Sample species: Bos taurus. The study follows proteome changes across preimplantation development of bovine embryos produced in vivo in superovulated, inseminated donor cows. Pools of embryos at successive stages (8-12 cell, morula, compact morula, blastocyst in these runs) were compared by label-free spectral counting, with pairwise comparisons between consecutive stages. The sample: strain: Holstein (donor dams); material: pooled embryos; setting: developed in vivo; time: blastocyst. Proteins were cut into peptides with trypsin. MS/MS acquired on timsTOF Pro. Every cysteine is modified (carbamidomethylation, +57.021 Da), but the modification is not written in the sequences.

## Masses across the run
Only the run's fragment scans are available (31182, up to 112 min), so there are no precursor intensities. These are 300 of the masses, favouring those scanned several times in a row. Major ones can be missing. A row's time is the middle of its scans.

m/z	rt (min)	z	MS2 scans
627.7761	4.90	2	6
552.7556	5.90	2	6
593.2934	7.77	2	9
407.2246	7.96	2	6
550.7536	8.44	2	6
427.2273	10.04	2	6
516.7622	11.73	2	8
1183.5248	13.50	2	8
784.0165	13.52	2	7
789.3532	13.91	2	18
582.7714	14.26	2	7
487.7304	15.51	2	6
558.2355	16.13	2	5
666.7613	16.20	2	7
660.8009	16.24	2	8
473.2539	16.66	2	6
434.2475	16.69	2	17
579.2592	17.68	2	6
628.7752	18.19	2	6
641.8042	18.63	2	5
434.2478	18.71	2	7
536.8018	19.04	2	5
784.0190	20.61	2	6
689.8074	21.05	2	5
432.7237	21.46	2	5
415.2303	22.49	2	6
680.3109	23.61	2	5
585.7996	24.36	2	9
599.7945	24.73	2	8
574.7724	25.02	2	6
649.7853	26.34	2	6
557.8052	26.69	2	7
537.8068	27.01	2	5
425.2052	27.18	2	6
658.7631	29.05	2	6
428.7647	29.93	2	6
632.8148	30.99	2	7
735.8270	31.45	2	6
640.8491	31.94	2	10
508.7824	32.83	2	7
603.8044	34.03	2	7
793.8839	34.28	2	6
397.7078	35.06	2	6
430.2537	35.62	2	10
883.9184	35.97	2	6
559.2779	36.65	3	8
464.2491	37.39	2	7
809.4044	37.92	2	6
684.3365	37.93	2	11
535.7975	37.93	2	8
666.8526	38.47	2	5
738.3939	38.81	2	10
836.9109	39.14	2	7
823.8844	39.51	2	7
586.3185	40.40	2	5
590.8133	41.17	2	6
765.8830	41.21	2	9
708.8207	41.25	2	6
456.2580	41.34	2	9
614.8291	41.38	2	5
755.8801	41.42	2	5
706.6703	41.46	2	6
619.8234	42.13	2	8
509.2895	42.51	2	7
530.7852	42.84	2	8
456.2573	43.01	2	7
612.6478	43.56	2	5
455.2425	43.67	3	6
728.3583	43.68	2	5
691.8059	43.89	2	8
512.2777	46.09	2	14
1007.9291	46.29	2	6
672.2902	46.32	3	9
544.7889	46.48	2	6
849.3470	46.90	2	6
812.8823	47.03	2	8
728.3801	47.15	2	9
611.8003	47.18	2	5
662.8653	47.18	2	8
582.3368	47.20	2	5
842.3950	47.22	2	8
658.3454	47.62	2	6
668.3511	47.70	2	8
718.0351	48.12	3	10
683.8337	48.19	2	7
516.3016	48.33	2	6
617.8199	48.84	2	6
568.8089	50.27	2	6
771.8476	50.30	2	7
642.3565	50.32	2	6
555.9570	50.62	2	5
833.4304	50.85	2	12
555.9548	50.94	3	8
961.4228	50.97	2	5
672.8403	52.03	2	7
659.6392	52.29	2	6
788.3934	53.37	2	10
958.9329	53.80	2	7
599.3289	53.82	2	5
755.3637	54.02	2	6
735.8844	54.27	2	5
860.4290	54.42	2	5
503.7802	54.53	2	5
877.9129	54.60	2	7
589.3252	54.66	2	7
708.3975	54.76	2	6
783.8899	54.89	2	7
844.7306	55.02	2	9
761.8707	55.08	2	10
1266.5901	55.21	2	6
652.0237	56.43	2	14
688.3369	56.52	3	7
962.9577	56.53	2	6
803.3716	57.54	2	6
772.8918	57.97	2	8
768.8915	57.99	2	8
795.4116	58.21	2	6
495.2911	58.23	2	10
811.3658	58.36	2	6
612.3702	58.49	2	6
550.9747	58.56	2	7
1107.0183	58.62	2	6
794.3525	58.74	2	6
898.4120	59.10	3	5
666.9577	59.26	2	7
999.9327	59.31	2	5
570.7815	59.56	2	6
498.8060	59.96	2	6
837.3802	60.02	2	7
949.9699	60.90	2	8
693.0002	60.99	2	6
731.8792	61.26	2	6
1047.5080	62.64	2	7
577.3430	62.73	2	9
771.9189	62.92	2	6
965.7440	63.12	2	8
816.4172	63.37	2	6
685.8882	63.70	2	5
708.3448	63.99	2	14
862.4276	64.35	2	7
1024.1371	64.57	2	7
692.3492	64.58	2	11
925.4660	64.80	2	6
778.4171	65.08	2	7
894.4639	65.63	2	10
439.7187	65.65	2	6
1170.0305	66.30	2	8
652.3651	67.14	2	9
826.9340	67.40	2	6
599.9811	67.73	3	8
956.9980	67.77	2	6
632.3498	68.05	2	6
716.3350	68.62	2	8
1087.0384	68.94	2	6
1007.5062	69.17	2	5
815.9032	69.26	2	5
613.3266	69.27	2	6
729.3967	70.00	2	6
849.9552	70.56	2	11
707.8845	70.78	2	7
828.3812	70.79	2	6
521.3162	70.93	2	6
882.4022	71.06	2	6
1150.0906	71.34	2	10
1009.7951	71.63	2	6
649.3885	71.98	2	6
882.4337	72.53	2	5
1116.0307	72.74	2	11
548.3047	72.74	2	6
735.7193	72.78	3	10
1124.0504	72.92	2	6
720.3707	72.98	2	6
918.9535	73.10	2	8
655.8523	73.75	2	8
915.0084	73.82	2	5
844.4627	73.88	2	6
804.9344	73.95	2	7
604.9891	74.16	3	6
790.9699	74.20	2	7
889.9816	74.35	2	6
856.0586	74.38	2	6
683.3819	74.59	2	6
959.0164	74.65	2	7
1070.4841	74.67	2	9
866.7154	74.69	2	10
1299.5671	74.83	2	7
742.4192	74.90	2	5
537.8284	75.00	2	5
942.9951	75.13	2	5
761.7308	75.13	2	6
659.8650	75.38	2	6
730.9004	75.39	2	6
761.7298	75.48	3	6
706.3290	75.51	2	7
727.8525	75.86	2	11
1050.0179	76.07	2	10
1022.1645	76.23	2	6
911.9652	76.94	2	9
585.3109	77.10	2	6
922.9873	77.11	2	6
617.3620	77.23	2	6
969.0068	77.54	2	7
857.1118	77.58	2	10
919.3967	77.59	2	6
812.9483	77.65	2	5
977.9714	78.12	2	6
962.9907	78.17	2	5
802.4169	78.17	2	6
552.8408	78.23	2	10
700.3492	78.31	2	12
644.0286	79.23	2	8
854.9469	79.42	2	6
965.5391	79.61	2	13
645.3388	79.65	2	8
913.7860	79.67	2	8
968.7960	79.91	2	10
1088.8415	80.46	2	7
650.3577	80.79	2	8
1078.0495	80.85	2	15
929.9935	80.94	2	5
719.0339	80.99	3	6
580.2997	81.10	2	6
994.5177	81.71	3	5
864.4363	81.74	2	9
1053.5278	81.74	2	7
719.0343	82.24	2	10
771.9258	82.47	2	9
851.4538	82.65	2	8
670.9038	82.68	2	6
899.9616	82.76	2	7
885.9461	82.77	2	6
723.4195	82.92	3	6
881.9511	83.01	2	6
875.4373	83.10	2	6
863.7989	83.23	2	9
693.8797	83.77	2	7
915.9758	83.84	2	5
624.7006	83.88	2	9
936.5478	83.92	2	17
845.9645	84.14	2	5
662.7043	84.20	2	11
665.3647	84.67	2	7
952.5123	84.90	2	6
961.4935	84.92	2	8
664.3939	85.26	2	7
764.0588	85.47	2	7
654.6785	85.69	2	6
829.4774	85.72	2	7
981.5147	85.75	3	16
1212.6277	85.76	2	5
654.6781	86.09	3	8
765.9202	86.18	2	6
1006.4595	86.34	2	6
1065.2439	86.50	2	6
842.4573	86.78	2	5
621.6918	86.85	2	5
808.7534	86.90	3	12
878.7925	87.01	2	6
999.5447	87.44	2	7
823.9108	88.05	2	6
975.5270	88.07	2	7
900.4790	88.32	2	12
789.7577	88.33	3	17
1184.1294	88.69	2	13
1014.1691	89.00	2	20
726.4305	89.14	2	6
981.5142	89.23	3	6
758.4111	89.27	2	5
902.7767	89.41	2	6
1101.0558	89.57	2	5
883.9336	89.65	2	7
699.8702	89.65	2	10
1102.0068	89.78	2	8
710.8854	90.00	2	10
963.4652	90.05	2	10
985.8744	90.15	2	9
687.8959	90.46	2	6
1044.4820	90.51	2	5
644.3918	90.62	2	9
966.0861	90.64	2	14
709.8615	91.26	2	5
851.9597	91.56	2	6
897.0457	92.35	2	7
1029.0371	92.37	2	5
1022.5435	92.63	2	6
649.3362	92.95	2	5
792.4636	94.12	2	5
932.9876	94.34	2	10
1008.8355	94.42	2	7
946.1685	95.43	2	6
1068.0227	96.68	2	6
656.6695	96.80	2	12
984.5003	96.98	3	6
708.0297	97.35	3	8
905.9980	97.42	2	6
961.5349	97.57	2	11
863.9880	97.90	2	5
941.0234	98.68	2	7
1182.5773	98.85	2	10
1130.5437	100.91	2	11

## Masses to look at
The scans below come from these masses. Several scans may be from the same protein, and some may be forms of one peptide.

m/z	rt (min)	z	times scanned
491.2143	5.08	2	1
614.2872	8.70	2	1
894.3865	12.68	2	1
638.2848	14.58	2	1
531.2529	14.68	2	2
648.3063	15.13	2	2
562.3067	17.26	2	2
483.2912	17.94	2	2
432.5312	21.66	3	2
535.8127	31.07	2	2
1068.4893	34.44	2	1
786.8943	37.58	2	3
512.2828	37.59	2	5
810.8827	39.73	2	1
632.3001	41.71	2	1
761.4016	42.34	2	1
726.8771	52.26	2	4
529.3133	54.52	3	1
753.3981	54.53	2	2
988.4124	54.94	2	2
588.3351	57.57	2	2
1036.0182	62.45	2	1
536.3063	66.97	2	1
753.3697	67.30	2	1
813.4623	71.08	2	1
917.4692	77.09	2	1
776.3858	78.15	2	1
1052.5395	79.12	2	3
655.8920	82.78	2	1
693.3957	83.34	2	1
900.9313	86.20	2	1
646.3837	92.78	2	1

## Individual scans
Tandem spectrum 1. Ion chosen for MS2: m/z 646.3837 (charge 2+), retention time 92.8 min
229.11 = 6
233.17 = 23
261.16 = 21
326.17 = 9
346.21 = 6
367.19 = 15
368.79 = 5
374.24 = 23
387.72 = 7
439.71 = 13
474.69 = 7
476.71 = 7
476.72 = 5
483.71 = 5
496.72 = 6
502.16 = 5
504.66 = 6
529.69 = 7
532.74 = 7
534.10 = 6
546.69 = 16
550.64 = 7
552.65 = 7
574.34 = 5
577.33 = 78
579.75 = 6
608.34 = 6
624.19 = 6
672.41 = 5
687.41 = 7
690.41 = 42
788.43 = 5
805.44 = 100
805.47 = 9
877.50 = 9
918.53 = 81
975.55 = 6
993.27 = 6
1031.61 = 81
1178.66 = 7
Ranking: {"LFLIDLPLYGK": "almost certain"}
Identified fragments:
mz,ion
367.19,y3
577.33,y5
690.41,y6
805.44,y7
918.53,y8
1031.61,y9
261.16,b2
374.24,b3

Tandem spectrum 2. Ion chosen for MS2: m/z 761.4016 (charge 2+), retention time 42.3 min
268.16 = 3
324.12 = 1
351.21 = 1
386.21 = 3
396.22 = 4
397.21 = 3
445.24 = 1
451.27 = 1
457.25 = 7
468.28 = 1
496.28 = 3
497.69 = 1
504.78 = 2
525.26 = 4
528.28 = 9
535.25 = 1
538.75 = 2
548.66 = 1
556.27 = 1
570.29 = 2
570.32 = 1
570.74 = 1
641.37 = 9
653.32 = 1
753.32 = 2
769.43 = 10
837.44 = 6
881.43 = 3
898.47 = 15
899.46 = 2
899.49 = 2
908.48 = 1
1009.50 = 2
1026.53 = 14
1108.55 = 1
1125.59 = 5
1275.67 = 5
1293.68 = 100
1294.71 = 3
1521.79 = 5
Ranking: {"EVPAVQEQLAAGGPR": "almost certain"}
Identified fragments:
mz,ion
386.21,y4
457.25,y5
528.28,y6
641.37,y7
769.43,y8
898.47,y9
1026.53,y10
1125.59,y11
1293.68,y13
397.21,b4
496.28,b5
881.43,b8
1009.50,y10-NH3
1108.55,y11-NH3
1275.67,y13-H2O
1521.79,precursor
268.16,internal VPA
396.22,internal PAVQ
525.26,internal PAVQE
653.32,internal PAVQEQ

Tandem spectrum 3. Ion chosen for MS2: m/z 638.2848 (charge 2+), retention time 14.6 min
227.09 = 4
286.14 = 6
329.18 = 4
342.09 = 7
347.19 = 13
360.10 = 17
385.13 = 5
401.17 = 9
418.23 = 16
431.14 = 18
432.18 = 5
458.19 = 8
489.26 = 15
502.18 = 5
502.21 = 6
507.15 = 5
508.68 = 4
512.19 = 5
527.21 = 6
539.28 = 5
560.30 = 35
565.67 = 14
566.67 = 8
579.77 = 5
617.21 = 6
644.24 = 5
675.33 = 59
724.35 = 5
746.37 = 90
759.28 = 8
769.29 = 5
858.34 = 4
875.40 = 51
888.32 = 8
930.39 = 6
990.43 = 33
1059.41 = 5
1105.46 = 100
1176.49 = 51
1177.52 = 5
Ranking: {"VADDEADAAAEAK": "almost certain"}
Identified fragments:
mz,ion
347.19,y3
418.23,y4
489.26,y5
560.30,y6
675.33,y7
746.37,y8
875.40,y9
990.43,y10
1105.46,y11
1176.49,y12
286.14,b3
858.34,b9
329.18,y3-H2O
512.19,b5-H2O
769.29,b8-H2O
342.09,internal DDE-H2O
360.10,internal DDE
431.14,internal ADDE

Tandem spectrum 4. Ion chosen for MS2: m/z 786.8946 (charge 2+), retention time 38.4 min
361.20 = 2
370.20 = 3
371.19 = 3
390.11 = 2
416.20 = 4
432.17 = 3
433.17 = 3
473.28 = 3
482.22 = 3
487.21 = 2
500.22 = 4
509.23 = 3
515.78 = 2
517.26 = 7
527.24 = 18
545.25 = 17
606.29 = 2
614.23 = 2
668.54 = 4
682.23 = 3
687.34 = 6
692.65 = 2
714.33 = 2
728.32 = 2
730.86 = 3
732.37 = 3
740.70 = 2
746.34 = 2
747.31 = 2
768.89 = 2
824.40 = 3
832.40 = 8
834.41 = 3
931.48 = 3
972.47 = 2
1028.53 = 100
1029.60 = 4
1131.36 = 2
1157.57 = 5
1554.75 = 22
Ranking: {"LSNTEPVTEELGQR": "highly likely"}
Identified fragments:
mz,ion
473.28,y4
832.40,y7
931.48,y8
1028.53,y9
1157.57,y10
545.25,b5
714.33,y6-NH3
527.24,b5-H2O
517.26,a5
432.17,internal SNTE

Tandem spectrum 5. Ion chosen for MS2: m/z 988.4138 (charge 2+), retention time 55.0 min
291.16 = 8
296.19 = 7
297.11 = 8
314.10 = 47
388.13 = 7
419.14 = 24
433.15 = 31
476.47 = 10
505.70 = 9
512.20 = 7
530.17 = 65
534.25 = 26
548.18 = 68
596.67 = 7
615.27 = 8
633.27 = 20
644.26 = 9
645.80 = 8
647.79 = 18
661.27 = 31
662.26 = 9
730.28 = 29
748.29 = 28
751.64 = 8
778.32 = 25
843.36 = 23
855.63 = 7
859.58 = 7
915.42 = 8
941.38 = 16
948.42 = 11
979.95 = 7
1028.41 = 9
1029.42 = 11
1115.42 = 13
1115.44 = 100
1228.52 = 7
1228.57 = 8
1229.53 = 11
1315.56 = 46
Ranking: {"[+42.0106]-SSDTDISLSSYDEDQGSK": "almost certain"}
Identified fragments:
mz,ion
291.16,y3
534.25,y5
778.32,y7
941.38,y8
1028.41,y9
1115.44,y10
1228.52,y11
1315.56,y12
433.15,b4
548.18,b5
661.27,b6
748.29,b7
948.42,b9
505.70,y9-H2O²⁺
314.10,b3-H2O
530.17,b5-H2O
730.28,b7-H2O
843.36,b8-H2O
633.27,a6
419.14,internal SDTD
1029.42,y9 M+1
1229.53,y11 M+1

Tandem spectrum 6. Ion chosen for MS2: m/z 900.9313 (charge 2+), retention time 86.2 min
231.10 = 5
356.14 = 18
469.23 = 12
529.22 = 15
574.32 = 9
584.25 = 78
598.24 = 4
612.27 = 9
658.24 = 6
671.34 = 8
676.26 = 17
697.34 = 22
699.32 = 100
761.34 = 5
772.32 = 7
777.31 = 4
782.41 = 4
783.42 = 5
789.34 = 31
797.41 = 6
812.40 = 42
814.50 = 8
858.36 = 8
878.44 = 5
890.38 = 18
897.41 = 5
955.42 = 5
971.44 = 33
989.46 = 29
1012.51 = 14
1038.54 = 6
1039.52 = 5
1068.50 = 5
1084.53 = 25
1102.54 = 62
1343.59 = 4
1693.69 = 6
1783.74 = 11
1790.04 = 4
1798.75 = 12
Ranking: {"GNEDIM[+15.9949]ITVIPEEIDP": "highly likely"}
Identified fragments:
mz,ion
699.32,y6
812.40,y7
1012.51,y9
529.22,b5
676.26,b6
789.34,b7
890.38,b8
989.46,b9
1102.54,b10
584.25,y5-H2O
658.24,b6-H2O
772.32,b7-NH3
971.44,b9-H2O
1038.54,b10-CH4SO
1084.53,b10-H2O
761.34,a7
356.14,internal PEE
469.23,internal IPEE

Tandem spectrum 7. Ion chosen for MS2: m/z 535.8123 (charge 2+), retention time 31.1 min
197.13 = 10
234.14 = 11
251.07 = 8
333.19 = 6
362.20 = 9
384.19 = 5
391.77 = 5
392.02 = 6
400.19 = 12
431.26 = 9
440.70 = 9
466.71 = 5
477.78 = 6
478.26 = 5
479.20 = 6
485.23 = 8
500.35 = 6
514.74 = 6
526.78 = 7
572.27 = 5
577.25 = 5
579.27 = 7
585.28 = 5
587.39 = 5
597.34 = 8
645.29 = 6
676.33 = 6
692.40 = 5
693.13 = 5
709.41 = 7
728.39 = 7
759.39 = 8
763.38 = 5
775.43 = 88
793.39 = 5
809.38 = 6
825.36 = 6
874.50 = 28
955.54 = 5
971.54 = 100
Ranking: {"VPVSVNLQSK": "almost certain"}
Identified fragments:
mz,ion
234.14,y2
362.20,y3
775.43,y7
874.50,y8
971.54,y9
197.13,b2
709.41,b7
692.40,b7-NH3

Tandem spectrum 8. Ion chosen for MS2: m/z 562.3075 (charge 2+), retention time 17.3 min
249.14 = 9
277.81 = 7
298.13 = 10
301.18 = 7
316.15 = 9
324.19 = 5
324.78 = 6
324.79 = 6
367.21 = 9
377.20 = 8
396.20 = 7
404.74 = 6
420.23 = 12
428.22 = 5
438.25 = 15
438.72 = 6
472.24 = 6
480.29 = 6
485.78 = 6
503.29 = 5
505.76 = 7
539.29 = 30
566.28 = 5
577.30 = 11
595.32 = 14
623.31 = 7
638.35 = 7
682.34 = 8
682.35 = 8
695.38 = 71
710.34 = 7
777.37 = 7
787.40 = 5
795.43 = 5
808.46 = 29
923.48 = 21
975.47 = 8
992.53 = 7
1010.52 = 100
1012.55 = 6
Ranking: {"ISDLGVTHPGK": "almost certain"}
Identified fragments:
mz,ion
301.18,y3
438.25,y4
539.29,y5
638.35,y6
695.38,y7
808.46,y8
404.74,y8²⁺
923.48,y9
1010.52,y10
505.76,y10²⁺
316.15,b3
420.23,y4-H2O
992.53,y10-H2O
298.13,b3-H2O

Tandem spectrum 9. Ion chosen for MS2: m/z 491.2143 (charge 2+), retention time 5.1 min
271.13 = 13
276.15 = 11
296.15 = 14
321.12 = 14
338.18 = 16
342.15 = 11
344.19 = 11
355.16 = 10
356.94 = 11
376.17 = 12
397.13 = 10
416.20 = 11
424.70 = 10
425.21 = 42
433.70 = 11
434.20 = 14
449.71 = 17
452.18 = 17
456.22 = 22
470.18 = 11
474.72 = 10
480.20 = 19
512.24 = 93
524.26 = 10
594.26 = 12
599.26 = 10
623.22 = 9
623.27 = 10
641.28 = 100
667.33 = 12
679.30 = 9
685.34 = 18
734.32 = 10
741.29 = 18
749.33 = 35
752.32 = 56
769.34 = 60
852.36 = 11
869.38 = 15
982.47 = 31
Ranking: {"DPQESSYR": "almost certain"}
Identified fragments:
mz,ion
338.18,y2
425.21,y3
512.24,y4
641.28,y5
769.34,y6
433.70,y7²⁺
470.18,b4
623.27,y5-H2O
752.32,y6-NH3
376.17,y6-H2O²⁺
424.70,y7-H2O²⁺
452.18,b4-H2O
355.16,internal PQE

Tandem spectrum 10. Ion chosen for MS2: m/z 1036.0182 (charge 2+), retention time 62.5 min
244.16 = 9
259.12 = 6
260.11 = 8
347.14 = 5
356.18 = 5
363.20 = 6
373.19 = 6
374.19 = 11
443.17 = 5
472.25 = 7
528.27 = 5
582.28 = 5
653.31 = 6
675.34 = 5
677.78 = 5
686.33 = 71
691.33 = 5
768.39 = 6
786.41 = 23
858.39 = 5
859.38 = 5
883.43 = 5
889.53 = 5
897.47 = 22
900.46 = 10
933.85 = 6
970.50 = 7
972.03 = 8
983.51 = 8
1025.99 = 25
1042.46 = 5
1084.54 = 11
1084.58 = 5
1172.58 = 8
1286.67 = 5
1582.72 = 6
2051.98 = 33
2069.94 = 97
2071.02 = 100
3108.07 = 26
Ranking: {"CVLVSNLNSTSPIPETDPK": "highly likely"}
Identified fragments:
mz,ion
244.16,y2
686.33,y6
983.51,y9
1084.54,y10
260.11,b2
373.19,b3
472.25,b4
786.41,b7
900.46,b8
691.33,y13-NH3²⁺
1582.72,y15-NH3
897.47,y17-H2O²⁺
768.39,b7-H2O
883.43,b8-NH3
2071.02,precursor
653.31,internal PIPETD

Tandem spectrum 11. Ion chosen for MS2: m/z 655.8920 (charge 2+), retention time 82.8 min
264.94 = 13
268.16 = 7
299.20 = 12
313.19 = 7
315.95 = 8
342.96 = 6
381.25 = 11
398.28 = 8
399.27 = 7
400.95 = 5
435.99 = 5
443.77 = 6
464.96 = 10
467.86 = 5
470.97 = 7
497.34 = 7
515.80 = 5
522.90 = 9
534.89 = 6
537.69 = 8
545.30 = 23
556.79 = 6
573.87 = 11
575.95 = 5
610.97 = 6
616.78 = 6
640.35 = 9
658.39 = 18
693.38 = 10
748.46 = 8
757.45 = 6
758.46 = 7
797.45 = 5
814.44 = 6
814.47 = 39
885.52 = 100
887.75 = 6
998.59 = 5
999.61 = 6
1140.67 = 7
Ranking: {"VAAALAGVLADIAR": "almost certain"}
Identified fragments:
mz,ion
545.30,y5
658.39,y6
757.45,y7
814.47,y8
885.52,y9
998.59,y10
1140.67,y12
313.19,b4
797.45,y8-NH3
748.46,b9-H2O

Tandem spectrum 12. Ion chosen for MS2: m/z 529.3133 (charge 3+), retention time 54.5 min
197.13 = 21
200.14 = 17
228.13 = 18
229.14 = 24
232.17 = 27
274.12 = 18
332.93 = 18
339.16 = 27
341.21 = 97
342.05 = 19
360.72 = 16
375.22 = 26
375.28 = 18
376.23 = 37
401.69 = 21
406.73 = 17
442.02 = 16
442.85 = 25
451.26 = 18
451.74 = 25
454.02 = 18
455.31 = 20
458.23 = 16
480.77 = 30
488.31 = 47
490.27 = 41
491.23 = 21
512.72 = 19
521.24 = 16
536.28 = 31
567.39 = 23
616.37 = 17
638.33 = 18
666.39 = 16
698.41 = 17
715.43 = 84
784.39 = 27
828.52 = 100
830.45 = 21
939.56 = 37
Ranking: unidentified

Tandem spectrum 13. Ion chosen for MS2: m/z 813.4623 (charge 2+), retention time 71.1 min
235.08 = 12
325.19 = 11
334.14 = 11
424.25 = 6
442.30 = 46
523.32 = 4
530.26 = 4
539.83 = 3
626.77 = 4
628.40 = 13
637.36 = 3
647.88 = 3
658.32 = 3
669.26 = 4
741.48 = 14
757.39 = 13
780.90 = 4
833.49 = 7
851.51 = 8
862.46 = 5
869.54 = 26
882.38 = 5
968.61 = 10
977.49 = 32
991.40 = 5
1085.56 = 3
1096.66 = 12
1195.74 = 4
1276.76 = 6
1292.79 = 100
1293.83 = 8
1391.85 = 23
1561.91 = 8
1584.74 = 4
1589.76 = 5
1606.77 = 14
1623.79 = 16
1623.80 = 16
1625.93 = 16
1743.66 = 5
Ranking: {"SM[+15.9949]VPVQVQLSVPVVK": "almost certain"}
Identified fragments:
mz,ion
442.30,y4
628.40,y6
741.48,y7
869.54,y8
968.61,y9
1096.66,y10
1195.74,y11
1292.79,y12
1391.85,y13
235.08,b2
334.14,b3
530.26,b5
658.32,b6
757.39,b7
1085.56,b10
325.19,internal PVQ

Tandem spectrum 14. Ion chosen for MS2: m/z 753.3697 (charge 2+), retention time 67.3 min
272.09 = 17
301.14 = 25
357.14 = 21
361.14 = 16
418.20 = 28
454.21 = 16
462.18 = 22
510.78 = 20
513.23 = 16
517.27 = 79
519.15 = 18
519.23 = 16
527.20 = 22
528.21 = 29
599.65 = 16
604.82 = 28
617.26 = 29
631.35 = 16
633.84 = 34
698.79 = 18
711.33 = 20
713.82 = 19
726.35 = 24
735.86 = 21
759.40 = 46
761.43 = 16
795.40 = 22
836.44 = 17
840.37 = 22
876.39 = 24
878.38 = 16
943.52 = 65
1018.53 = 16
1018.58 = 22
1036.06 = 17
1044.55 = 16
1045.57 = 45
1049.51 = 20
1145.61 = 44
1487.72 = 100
Ranking: {"DSSATTALELVAGDR": "highly likely"}
Identified fragments:
mz,ion
517.27,y5
759.40,y7
943.52,y9
1044.55,y10
1145.61,y11
361.14,b4
462.18,b5
876.39,b9
272.09,b3-H2O

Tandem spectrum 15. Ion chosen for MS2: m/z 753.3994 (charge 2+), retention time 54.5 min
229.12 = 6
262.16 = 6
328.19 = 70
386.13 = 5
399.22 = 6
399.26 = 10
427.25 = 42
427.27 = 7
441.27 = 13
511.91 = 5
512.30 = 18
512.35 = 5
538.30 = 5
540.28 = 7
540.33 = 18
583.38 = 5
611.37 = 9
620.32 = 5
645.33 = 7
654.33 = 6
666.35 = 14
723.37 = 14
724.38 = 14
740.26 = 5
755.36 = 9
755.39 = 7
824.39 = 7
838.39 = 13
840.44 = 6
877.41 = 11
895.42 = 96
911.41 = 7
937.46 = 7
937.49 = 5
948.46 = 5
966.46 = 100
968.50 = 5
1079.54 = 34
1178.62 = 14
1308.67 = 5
Ranking: {"VVEVLAGDGQLYSR": "almost certain"}
Identified fragments:
mz,ion
262.16,y2
538.30,y4
666.35,y5
723.37,y6
838.39,y7
895.42,y8
966.46,y9
1079.54,y10
540.28,y10²⁺
1178.62,y11
654.33,y12²⁺
328.19,b3
427.25,b4
540.33,b5
611.37,b6
840.44,b9
968.50,b10
877.41,y8-H2O
948.46,y9-H2O
645.33,y12-H2O²⁺
399.26,a4
229.12,internal VE
441.27,internal VEVL

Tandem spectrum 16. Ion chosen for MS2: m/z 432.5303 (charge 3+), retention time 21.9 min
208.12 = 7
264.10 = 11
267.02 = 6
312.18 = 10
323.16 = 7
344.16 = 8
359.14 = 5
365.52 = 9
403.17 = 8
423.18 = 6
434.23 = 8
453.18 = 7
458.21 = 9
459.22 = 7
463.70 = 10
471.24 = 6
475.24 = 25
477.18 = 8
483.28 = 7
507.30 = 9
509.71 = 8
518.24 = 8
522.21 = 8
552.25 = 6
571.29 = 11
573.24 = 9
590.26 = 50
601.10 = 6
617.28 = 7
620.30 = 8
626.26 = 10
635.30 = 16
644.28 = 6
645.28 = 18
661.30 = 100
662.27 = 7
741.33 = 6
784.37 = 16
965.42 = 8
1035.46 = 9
Ranking: {"M[+15.9949]IM[+15.9949]NLADYHR": "almost certain"}
Identified fragments:
mz,ion
312.18,y2
475.24,y3
590.26,y4
661.30,y5
1035.46,y8
518.24,y8²⁺
522.21,b4
635.30,b5
573.24,y4-NH3
644.28,y5-NH3
509.71,y8-NH3²⁺
458.21,b4-CH4SO
571.29,b5-CH4SO
617.28,b5-H2O

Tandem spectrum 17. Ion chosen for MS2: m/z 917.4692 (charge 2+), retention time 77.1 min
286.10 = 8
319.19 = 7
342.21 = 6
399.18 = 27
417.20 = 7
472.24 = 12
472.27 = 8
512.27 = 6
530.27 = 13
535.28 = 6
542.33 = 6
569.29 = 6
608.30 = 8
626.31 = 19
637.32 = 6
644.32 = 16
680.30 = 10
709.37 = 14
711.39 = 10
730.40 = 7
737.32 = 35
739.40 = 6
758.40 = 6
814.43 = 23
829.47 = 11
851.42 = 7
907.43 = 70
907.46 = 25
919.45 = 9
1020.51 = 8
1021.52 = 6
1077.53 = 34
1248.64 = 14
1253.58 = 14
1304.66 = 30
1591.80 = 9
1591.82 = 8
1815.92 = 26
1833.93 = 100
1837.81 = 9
Ranking: {"SESILGGLGLGLGGSGCTAK": "highly likely"}
Identified fragments:
mz,ion
319.19,y3
680.30,y7
737.32,y8
907.43,y10
1020.51,y11
1077.53,y12
1304.66,y15
709.37,y16²⁺
417.20,b4
530.27,b5
644.32,b7
814.43,b9
286.10,b3-H2O
399.18,b4-H2O
512.27,b5-H2O
569.29,b6-H2O
626.31,b7-H2O
739.40,b8-H2O
1833.93,precursor

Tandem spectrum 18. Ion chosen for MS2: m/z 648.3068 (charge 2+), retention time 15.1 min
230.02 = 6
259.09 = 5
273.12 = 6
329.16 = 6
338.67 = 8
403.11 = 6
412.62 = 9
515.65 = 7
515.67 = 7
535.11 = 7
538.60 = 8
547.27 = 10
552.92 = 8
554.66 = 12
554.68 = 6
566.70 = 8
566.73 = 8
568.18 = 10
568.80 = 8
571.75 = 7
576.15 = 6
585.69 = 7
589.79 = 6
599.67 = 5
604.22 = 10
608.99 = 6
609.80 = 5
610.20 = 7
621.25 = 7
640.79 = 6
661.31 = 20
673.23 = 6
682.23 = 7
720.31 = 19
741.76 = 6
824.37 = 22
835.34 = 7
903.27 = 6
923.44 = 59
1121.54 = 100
Ranking: {"SSPTVYNSPTDK": "highly likely"}
Identified fragments:
mz,ion
547.27,y5
661.31,y6
824.37,y7
923.44,y8
1121.54,y10

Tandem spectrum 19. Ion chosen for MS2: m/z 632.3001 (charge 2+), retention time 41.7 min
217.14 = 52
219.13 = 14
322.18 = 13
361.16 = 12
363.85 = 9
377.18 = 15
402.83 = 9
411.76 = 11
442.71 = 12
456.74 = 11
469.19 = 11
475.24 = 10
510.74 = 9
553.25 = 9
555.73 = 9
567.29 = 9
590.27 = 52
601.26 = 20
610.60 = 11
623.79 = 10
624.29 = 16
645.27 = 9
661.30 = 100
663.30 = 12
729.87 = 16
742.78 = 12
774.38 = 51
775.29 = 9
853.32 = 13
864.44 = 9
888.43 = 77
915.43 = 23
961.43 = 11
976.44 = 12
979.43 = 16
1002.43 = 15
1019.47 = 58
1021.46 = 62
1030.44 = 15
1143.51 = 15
Relative to scan 16, this peptide measures about 31.98 Da lighter. The peaks in common include that scan's y3, y4 and y5.
Ranking: {"MIMNLADYHR": "almost certain"}
Identified fragments:
mz,ion
475.24,y3
590.27,y4
661.30,y5
774.38,y6
888.43,y7
1019.47,y8
1002.43,y8-NH3
217.14,a2
623.79,precursor-NH3²⁺

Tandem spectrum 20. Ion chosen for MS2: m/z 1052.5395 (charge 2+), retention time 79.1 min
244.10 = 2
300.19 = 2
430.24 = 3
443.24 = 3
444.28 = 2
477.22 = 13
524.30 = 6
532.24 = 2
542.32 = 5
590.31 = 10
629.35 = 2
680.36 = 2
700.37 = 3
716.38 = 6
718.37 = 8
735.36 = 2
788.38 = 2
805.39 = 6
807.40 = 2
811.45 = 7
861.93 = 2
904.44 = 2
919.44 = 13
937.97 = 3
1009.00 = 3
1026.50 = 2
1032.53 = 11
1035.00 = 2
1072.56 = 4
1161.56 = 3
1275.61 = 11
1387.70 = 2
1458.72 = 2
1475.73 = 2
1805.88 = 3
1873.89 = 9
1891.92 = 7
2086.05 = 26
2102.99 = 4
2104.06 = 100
Ranking: {"VLSLESSINELNSQLNESK": "almost certain"}
Identified fragments:
mz,ion
477.22,y4
590.31,y5
718.37,y6
805.39,y7
919.44,y8
1032.53,y9
1161.56,y10
1275.61,y11
1475.73,y13
1891.92,y17
300.19,b3
542.32,b5
629.35,b6
716.38,b7
1072.56,b10
700.37,y6-H2O
788.38,y7-NH3
1458.72,y13-NH3
1873.89,y17-H2O
524.30,b5-H2O
811.45,b8-H2O
2104.06,precursor

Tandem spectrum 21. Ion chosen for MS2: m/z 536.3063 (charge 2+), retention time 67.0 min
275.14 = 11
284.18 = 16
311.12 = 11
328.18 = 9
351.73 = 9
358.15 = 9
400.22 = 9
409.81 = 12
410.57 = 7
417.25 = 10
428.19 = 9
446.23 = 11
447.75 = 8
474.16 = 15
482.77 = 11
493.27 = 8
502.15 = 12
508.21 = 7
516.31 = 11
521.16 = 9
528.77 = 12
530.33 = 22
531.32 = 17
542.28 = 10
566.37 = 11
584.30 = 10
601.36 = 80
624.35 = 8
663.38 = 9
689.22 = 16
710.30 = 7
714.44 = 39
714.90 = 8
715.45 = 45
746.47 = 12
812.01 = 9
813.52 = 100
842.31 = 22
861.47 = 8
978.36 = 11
Ranking: {"EEVLALLER": "almost certain"}
Identified fragments:
mz,ion
417.25,y3
530.33,y4
601.36,y5
714.44,y6
813.52,y7
542.28,b5
400.22,y3-NH3

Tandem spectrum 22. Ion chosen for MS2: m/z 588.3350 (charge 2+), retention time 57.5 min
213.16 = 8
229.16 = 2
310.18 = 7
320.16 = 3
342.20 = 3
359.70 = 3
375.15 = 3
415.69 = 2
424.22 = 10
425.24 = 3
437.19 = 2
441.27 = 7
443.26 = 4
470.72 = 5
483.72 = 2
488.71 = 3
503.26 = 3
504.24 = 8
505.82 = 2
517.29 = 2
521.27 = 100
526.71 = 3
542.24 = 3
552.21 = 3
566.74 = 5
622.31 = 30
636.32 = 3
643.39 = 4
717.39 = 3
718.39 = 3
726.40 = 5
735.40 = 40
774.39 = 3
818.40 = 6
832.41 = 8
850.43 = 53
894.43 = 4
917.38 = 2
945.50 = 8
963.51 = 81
Ranking: {"VILDLTPNYK": "almost certain"}
Identified fragments:
mz,ion
310.18,y2
424.22,y3
521.27,y4
622.31,y5
735.40,y6
850.43,y7
963.51,y8
213.16,b2
441.27,b4
503.26,y4-H2O
504.24,y4-NH3
717.39,y6-H2O
832.41,y7-H2O
945.50,y8-H2O
342.20,internal ILD

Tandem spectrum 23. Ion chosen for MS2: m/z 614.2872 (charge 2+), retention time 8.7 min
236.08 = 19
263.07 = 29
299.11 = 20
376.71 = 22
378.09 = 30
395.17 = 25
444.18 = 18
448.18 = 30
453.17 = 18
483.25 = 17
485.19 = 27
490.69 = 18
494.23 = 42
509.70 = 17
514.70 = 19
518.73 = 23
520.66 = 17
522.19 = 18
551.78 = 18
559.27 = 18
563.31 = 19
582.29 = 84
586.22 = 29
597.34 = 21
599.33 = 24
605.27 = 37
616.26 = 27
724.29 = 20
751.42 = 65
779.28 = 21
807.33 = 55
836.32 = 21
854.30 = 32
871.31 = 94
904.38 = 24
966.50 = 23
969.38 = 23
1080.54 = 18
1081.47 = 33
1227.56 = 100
Ranking: {"M[+15.9949]DDVHQEPLK": "almost certain"}
Identified fragments:
mz,ion
751.42,y6
483.25,y8²⁺
1080.54,y9
263.07,b2
378.09,b3
871.31,b7
1081.47,b9
724.29,b6-H2O
807.33,b7-CH4SO
854.30,b7-NH3
582.29,precursor-CH4SO²⁺
605.27,precursor-H2O²⁺
1227.56,precursor
494.23,internal VHQE

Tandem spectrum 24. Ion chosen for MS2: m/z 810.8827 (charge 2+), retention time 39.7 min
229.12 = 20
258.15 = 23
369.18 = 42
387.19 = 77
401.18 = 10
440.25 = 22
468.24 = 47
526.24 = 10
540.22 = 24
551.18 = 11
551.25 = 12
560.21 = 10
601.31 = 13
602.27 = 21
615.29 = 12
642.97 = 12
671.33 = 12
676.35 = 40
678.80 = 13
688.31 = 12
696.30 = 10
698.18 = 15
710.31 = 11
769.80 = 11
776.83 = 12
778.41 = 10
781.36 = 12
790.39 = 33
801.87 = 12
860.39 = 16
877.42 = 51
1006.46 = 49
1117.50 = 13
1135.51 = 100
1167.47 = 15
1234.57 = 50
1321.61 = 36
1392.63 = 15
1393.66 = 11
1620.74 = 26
Ranking: {"DIASVEESNGTLEEK": "almost certain"}
Identified fragments:
mz,ion
676.35,y6
790.39,y7
877.42,y8
1006.46,y9
1135.51,y10
1234.57,y11
1321.61,y12
1392.63,y13
229.12,b2
387.19,b4
615.29,b6
258.15,y2-H2O
860.39,y8-NH3
1117.50,y10-H2O
688.31,y13-NH3²⁺
369.18,b4-H2O
468.24,b5-H2O
801.87,precursor-H2O²⁺

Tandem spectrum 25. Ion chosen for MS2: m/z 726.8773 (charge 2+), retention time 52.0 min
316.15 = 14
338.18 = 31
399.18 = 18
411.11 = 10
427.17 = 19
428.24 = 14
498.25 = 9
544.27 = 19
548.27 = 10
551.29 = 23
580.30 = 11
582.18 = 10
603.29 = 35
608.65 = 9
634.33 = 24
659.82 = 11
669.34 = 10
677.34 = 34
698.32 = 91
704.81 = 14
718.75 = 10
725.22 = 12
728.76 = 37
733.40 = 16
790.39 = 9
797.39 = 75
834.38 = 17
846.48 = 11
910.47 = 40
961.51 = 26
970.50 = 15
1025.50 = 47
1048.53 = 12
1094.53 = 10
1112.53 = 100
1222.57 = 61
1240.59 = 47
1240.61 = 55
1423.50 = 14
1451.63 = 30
Ranking: {"VLQSDLVM[+15.9949]NVYR": "almost certain"}
Identified fragments:
mz,ion
338.18,y2
551.29,y4
698.32,y5
797.39,y6
910.47,y7
1025.50,y8
1112.53,y9
1240.59,y10
677.34,y11²⁺
428.24,b4
634.33,y5-CH4SO
846.48,y7-CH4SO
961.51,y8-CH4SO
1048.53,y9-CH4SO
1094.53,y9-H2O
1222.57,y10-H2O
316.15,internal SDL

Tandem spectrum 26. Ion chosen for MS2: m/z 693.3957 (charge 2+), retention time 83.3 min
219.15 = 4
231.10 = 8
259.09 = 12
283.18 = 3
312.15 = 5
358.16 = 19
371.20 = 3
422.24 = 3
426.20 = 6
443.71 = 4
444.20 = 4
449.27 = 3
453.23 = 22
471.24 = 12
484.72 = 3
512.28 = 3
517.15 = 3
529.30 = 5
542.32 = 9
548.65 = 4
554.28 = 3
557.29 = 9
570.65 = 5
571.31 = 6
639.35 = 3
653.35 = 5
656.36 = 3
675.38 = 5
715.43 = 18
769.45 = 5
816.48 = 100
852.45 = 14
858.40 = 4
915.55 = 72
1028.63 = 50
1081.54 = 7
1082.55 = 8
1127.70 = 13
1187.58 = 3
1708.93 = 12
Ranking: {"EEVLVTLNDLIK": "highly likely"}
Identified fragments:
mz,ion
715.43,y6
816.48,y7
915.55,y8
1028.63,y9
1127.70,y10
259.09,b2
358.16,b3
471.24,b4
449.27,y8-H2O²⁺
453.23,b4-H2O
653.35,b6-H2O
231.10,a2
444.20,internal TLND

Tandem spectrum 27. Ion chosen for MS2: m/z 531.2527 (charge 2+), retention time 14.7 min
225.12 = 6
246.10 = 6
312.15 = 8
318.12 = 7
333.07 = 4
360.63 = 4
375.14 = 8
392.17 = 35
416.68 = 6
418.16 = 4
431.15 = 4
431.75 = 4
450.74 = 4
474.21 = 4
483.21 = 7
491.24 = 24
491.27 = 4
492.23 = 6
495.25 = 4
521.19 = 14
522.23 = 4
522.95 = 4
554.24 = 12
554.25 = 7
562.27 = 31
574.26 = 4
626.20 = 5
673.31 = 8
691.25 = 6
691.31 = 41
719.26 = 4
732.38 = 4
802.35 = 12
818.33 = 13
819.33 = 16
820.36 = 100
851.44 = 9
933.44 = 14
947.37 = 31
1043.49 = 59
Ranking: {"QLEEAVGCR": "almost certain"}
Identified fragments:
mz,ion
392.17,y3
491.24,y4
562.27,y5
691.31,y6
820.36,y7
933.44,y8
318.12,y2-NH3
375.14,y3-NH3
474.21,y4-NH3
673.31,y6-H2O
802.35,y7-H2O
225.12,b2-NH3
483.21,b4-NH3
554.24,b5-NH3

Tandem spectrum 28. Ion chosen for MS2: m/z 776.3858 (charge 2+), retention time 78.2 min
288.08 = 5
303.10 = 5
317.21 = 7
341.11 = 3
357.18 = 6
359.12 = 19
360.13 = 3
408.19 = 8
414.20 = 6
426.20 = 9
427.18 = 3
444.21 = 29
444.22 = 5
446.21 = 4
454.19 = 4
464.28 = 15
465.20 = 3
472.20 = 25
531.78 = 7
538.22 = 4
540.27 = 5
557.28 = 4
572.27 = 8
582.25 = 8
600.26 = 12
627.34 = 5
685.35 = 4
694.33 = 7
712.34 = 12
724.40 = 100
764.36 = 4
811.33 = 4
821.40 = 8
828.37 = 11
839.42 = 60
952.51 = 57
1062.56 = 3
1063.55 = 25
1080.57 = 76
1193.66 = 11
Ranking: {"ADDGIQLDPYFGLK": "almost certain"}
Identified fragments:
mz,ion
317.21,y3
464.28,y4
724.40,y6
839.42,y7
952.51,y8
1080.57,y9
1193.66,y10
359.12,b4
472.20,b5
600.26,b6
828.37,b8
1062.56,y9-H2O
1063.55,y9-NH3
531.78,y9-H2O²⁺
341.11,b4-H2O
454.19,b5-H2O
582.25,b6-H2O
811.33,b8-NH3
444.21,a5
572.27,a6
288.08,internal DDG
357.18,internal QLD
408.19,internal PYF
414.20,internal DGIQ

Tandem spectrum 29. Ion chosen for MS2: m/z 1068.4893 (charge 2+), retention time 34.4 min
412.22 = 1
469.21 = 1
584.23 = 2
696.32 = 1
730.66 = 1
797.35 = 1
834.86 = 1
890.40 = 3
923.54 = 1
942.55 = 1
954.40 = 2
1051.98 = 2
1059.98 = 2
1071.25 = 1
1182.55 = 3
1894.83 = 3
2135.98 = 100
Ranking: {"LQDPNQEEPETLEETAHR": "about even"}
Identified fragments:
mz,ion
1182.55,y10
890.40,y15²⁺
1894.83,y16
696.32,b6
954.40,b8
1059.98,precursor-NH3²⁺

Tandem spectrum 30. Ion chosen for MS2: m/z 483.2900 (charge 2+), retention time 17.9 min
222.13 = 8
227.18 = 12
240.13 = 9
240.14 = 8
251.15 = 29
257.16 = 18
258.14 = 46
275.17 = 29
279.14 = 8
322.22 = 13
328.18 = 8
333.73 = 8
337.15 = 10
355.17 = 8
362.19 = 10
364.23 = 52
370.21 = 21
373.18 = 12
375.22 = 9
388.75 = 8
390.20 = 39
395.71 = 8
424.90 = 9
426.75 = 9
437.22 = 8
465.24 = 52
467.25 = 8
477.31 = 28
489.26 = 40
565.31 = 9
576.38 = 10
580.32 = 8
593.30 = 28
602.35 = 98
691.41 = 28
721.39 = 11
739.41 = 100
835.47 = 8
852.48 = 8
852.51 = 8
Ranking: {"IIHLVDQK": "almost certain"}
Identified fragments:
mz,ion
275.17,y2
390.20,y3
489.26,y4
602.35,y5
739.41,y6
370.21,y6²⁺
852.48,y7
426.75,y7²⁺
227.18,b2
364.23,b3
477.31,b4
576.38,b5
691.41,b6
258.14,y2-NH3
373.18,y3-NH3
721.39,y6-H2O
835.47,y7-NH3
251.15,internal IH

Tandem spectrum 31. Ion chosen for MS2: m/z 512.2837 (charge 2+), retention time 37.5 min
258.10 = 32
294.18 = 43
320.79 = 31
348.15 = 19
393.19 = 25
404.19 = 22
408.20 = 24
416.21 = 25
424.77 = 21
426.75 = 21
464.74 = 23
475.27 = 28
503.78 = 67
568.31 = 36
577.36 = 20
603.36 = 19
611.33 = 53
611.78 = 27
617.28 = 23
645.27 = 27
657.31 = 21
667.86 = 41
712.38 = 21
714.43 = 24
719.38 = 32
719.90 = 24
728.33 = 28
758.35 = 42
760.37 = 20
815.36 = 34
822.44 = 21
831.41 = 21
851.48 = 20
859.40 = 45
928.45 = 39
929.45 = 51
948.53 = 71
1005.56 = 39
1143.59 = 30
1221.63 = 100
Ranking: {"YTRANLASK": "about even"}
Identified fragments:
mz,ion
603.36,y6
719.38,b6
404.19,b3-NH3
503.78,precursor-NH3²⁺
Another precursor seems to contribute: VTLSEGPHHVALFK (3+, m/z 512.28): y2 294.18, y6 714.43, y7 851.48, y9 1005.56, y11 1221.63

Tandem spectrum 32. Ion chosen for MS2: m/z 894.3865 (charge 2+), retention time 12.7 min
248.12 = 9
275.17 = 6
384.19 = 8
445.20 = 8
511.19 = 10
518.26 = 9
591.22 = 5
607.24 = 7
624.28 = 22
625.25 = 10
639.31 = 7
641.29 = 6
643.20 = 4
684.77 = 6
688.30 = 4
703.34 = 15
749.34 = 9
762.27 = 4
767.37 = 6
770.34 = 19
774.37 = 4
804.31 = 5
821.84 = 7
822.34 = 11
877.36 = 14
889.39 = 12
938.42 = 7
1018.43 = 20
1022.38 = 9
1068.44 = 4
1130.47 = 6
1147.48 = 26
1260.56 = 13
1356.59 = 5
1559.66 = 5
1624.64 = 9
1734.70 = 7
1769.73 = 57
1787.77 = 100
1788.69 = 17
Ranking: {"NNGQNLEEDAGQNEQK": "almost certain"}
Identified fragments:
mz,ion
275.17,y2
518.26,y4
703.34,y6
774.37,y7
889.39,y8
445.20,y8²⁺
1018.43,y9
1147.48,y10
1260.56,y11
770.34,b7
1130.47,y10-NH3
1356.59,y12-H2O
511.19,b5-NH3
624.28,b6-NH3
1068.44,b10-NH3
1624.64,b15-NH3
1787.77,precursor

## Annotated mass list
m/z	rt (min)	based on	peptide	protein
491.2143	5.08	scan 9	DPQESSYR	LASP1
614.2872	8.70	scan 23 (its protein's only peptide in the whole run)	M[+15.9949]DDVHQEPLK	ADAM9 (rests on one peptide)
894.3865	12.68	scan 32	NNGQNLEEDAGQNEQK	GRPEL1
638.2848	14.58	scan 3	VADDEADAAAEAK	SLC3A2
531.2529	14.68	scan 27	QLEEAVGCR	NLRP13
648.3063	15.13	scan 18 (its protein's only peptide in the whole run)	SSPTVYNSPTDK	TMEM209 (rests on one peptide)
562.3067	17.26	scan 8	ISDLGVTHPGK	CEMIP
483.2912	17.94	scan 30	IIHLVDQK	ASAH1
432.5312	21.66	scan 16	M[+15.9949]IM[+15.9949]NLADYHR	KHDC3L
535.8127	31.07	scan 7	VPVSVNLQSK	RSL1D1
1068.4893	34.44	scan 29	LQDPNQEEPETLEETAHR (uncertain)	NLRP13, if the peptide is right
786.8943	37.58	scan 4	LSNTEPVTEELGQR	GNL3
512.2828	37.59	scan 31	YTRANLASK (only a guess)	CDC5L, if the peptide is right
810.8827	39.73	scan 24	DIASVEESNGTLEEK	TRMT6
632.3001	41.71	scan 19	MIMNLADYHR	KHDC3L
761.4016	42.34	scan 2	EVPAVQEQLAAGGPR	FBLN2
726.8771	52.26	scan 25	VLQSDLVM[+15.9949]NVYR	FASN
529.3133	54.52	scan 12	unknown	-
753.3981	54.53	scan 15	VVEVLAGDGQLYSR	a variant or close relative of FASN
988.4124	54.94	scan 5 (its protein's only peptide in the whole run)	[+42.0106]-SSDTDISLSSYDEDQGSK	HIG1 hypoxia inducible domain family member 1A (G3X833) (rests on one peptide)
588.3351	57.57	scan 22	VILDLTPNYK	SLC3A2
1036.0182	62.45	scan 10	CVLVSNLNSTSPIPETDPK	FASN
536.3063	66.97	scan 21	EEVLALLER	AP1G2
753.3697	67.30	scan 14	DSSATTALELVAGDR	SMC2
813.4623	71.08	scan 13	SM[+15.9949]VPVQVQLSVPVVK	RCC1
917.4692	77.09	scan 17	SESILGGLGLGLGGSGCTAK	AKR7A2
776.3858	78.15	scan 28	ADDGIQLDPYFGLK	CEMIP
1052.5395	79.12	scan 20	VLSLESSINELNSQLNESK	EEA1
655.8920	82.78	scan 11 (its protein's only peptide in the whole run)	VAAALAGVLADIAR	ARSG (rests on one peptide)
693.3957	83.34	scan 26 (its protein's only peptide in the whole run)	EEVLVTLNDLIK	CKAP2 (rests on one peptide)
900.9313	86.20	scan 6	GNEDIM[+15.9949]ITVIPEEIDP	HTRA1
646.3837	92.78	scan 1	LFLIDLPLYGK	KIT

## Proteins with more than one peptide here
- Scans 3 and 22: 2 peptides of SLC3A2 protein (SLC3A2, Q08DL0). These scans cover residues 89-101 and 245-254 of its 572 residues.
- Scans 8 and 28: 2 peptides of hyaluronoglucosaminidase (CEMIP, A0A3Q1NM28). These scans cover residues 198-211 and 413-423 of its 1431 residues.
- Scans 10, 15 and 25: 3 peptides of Fatty acid synthase (FASN, Q71SP7) or of its close relatives.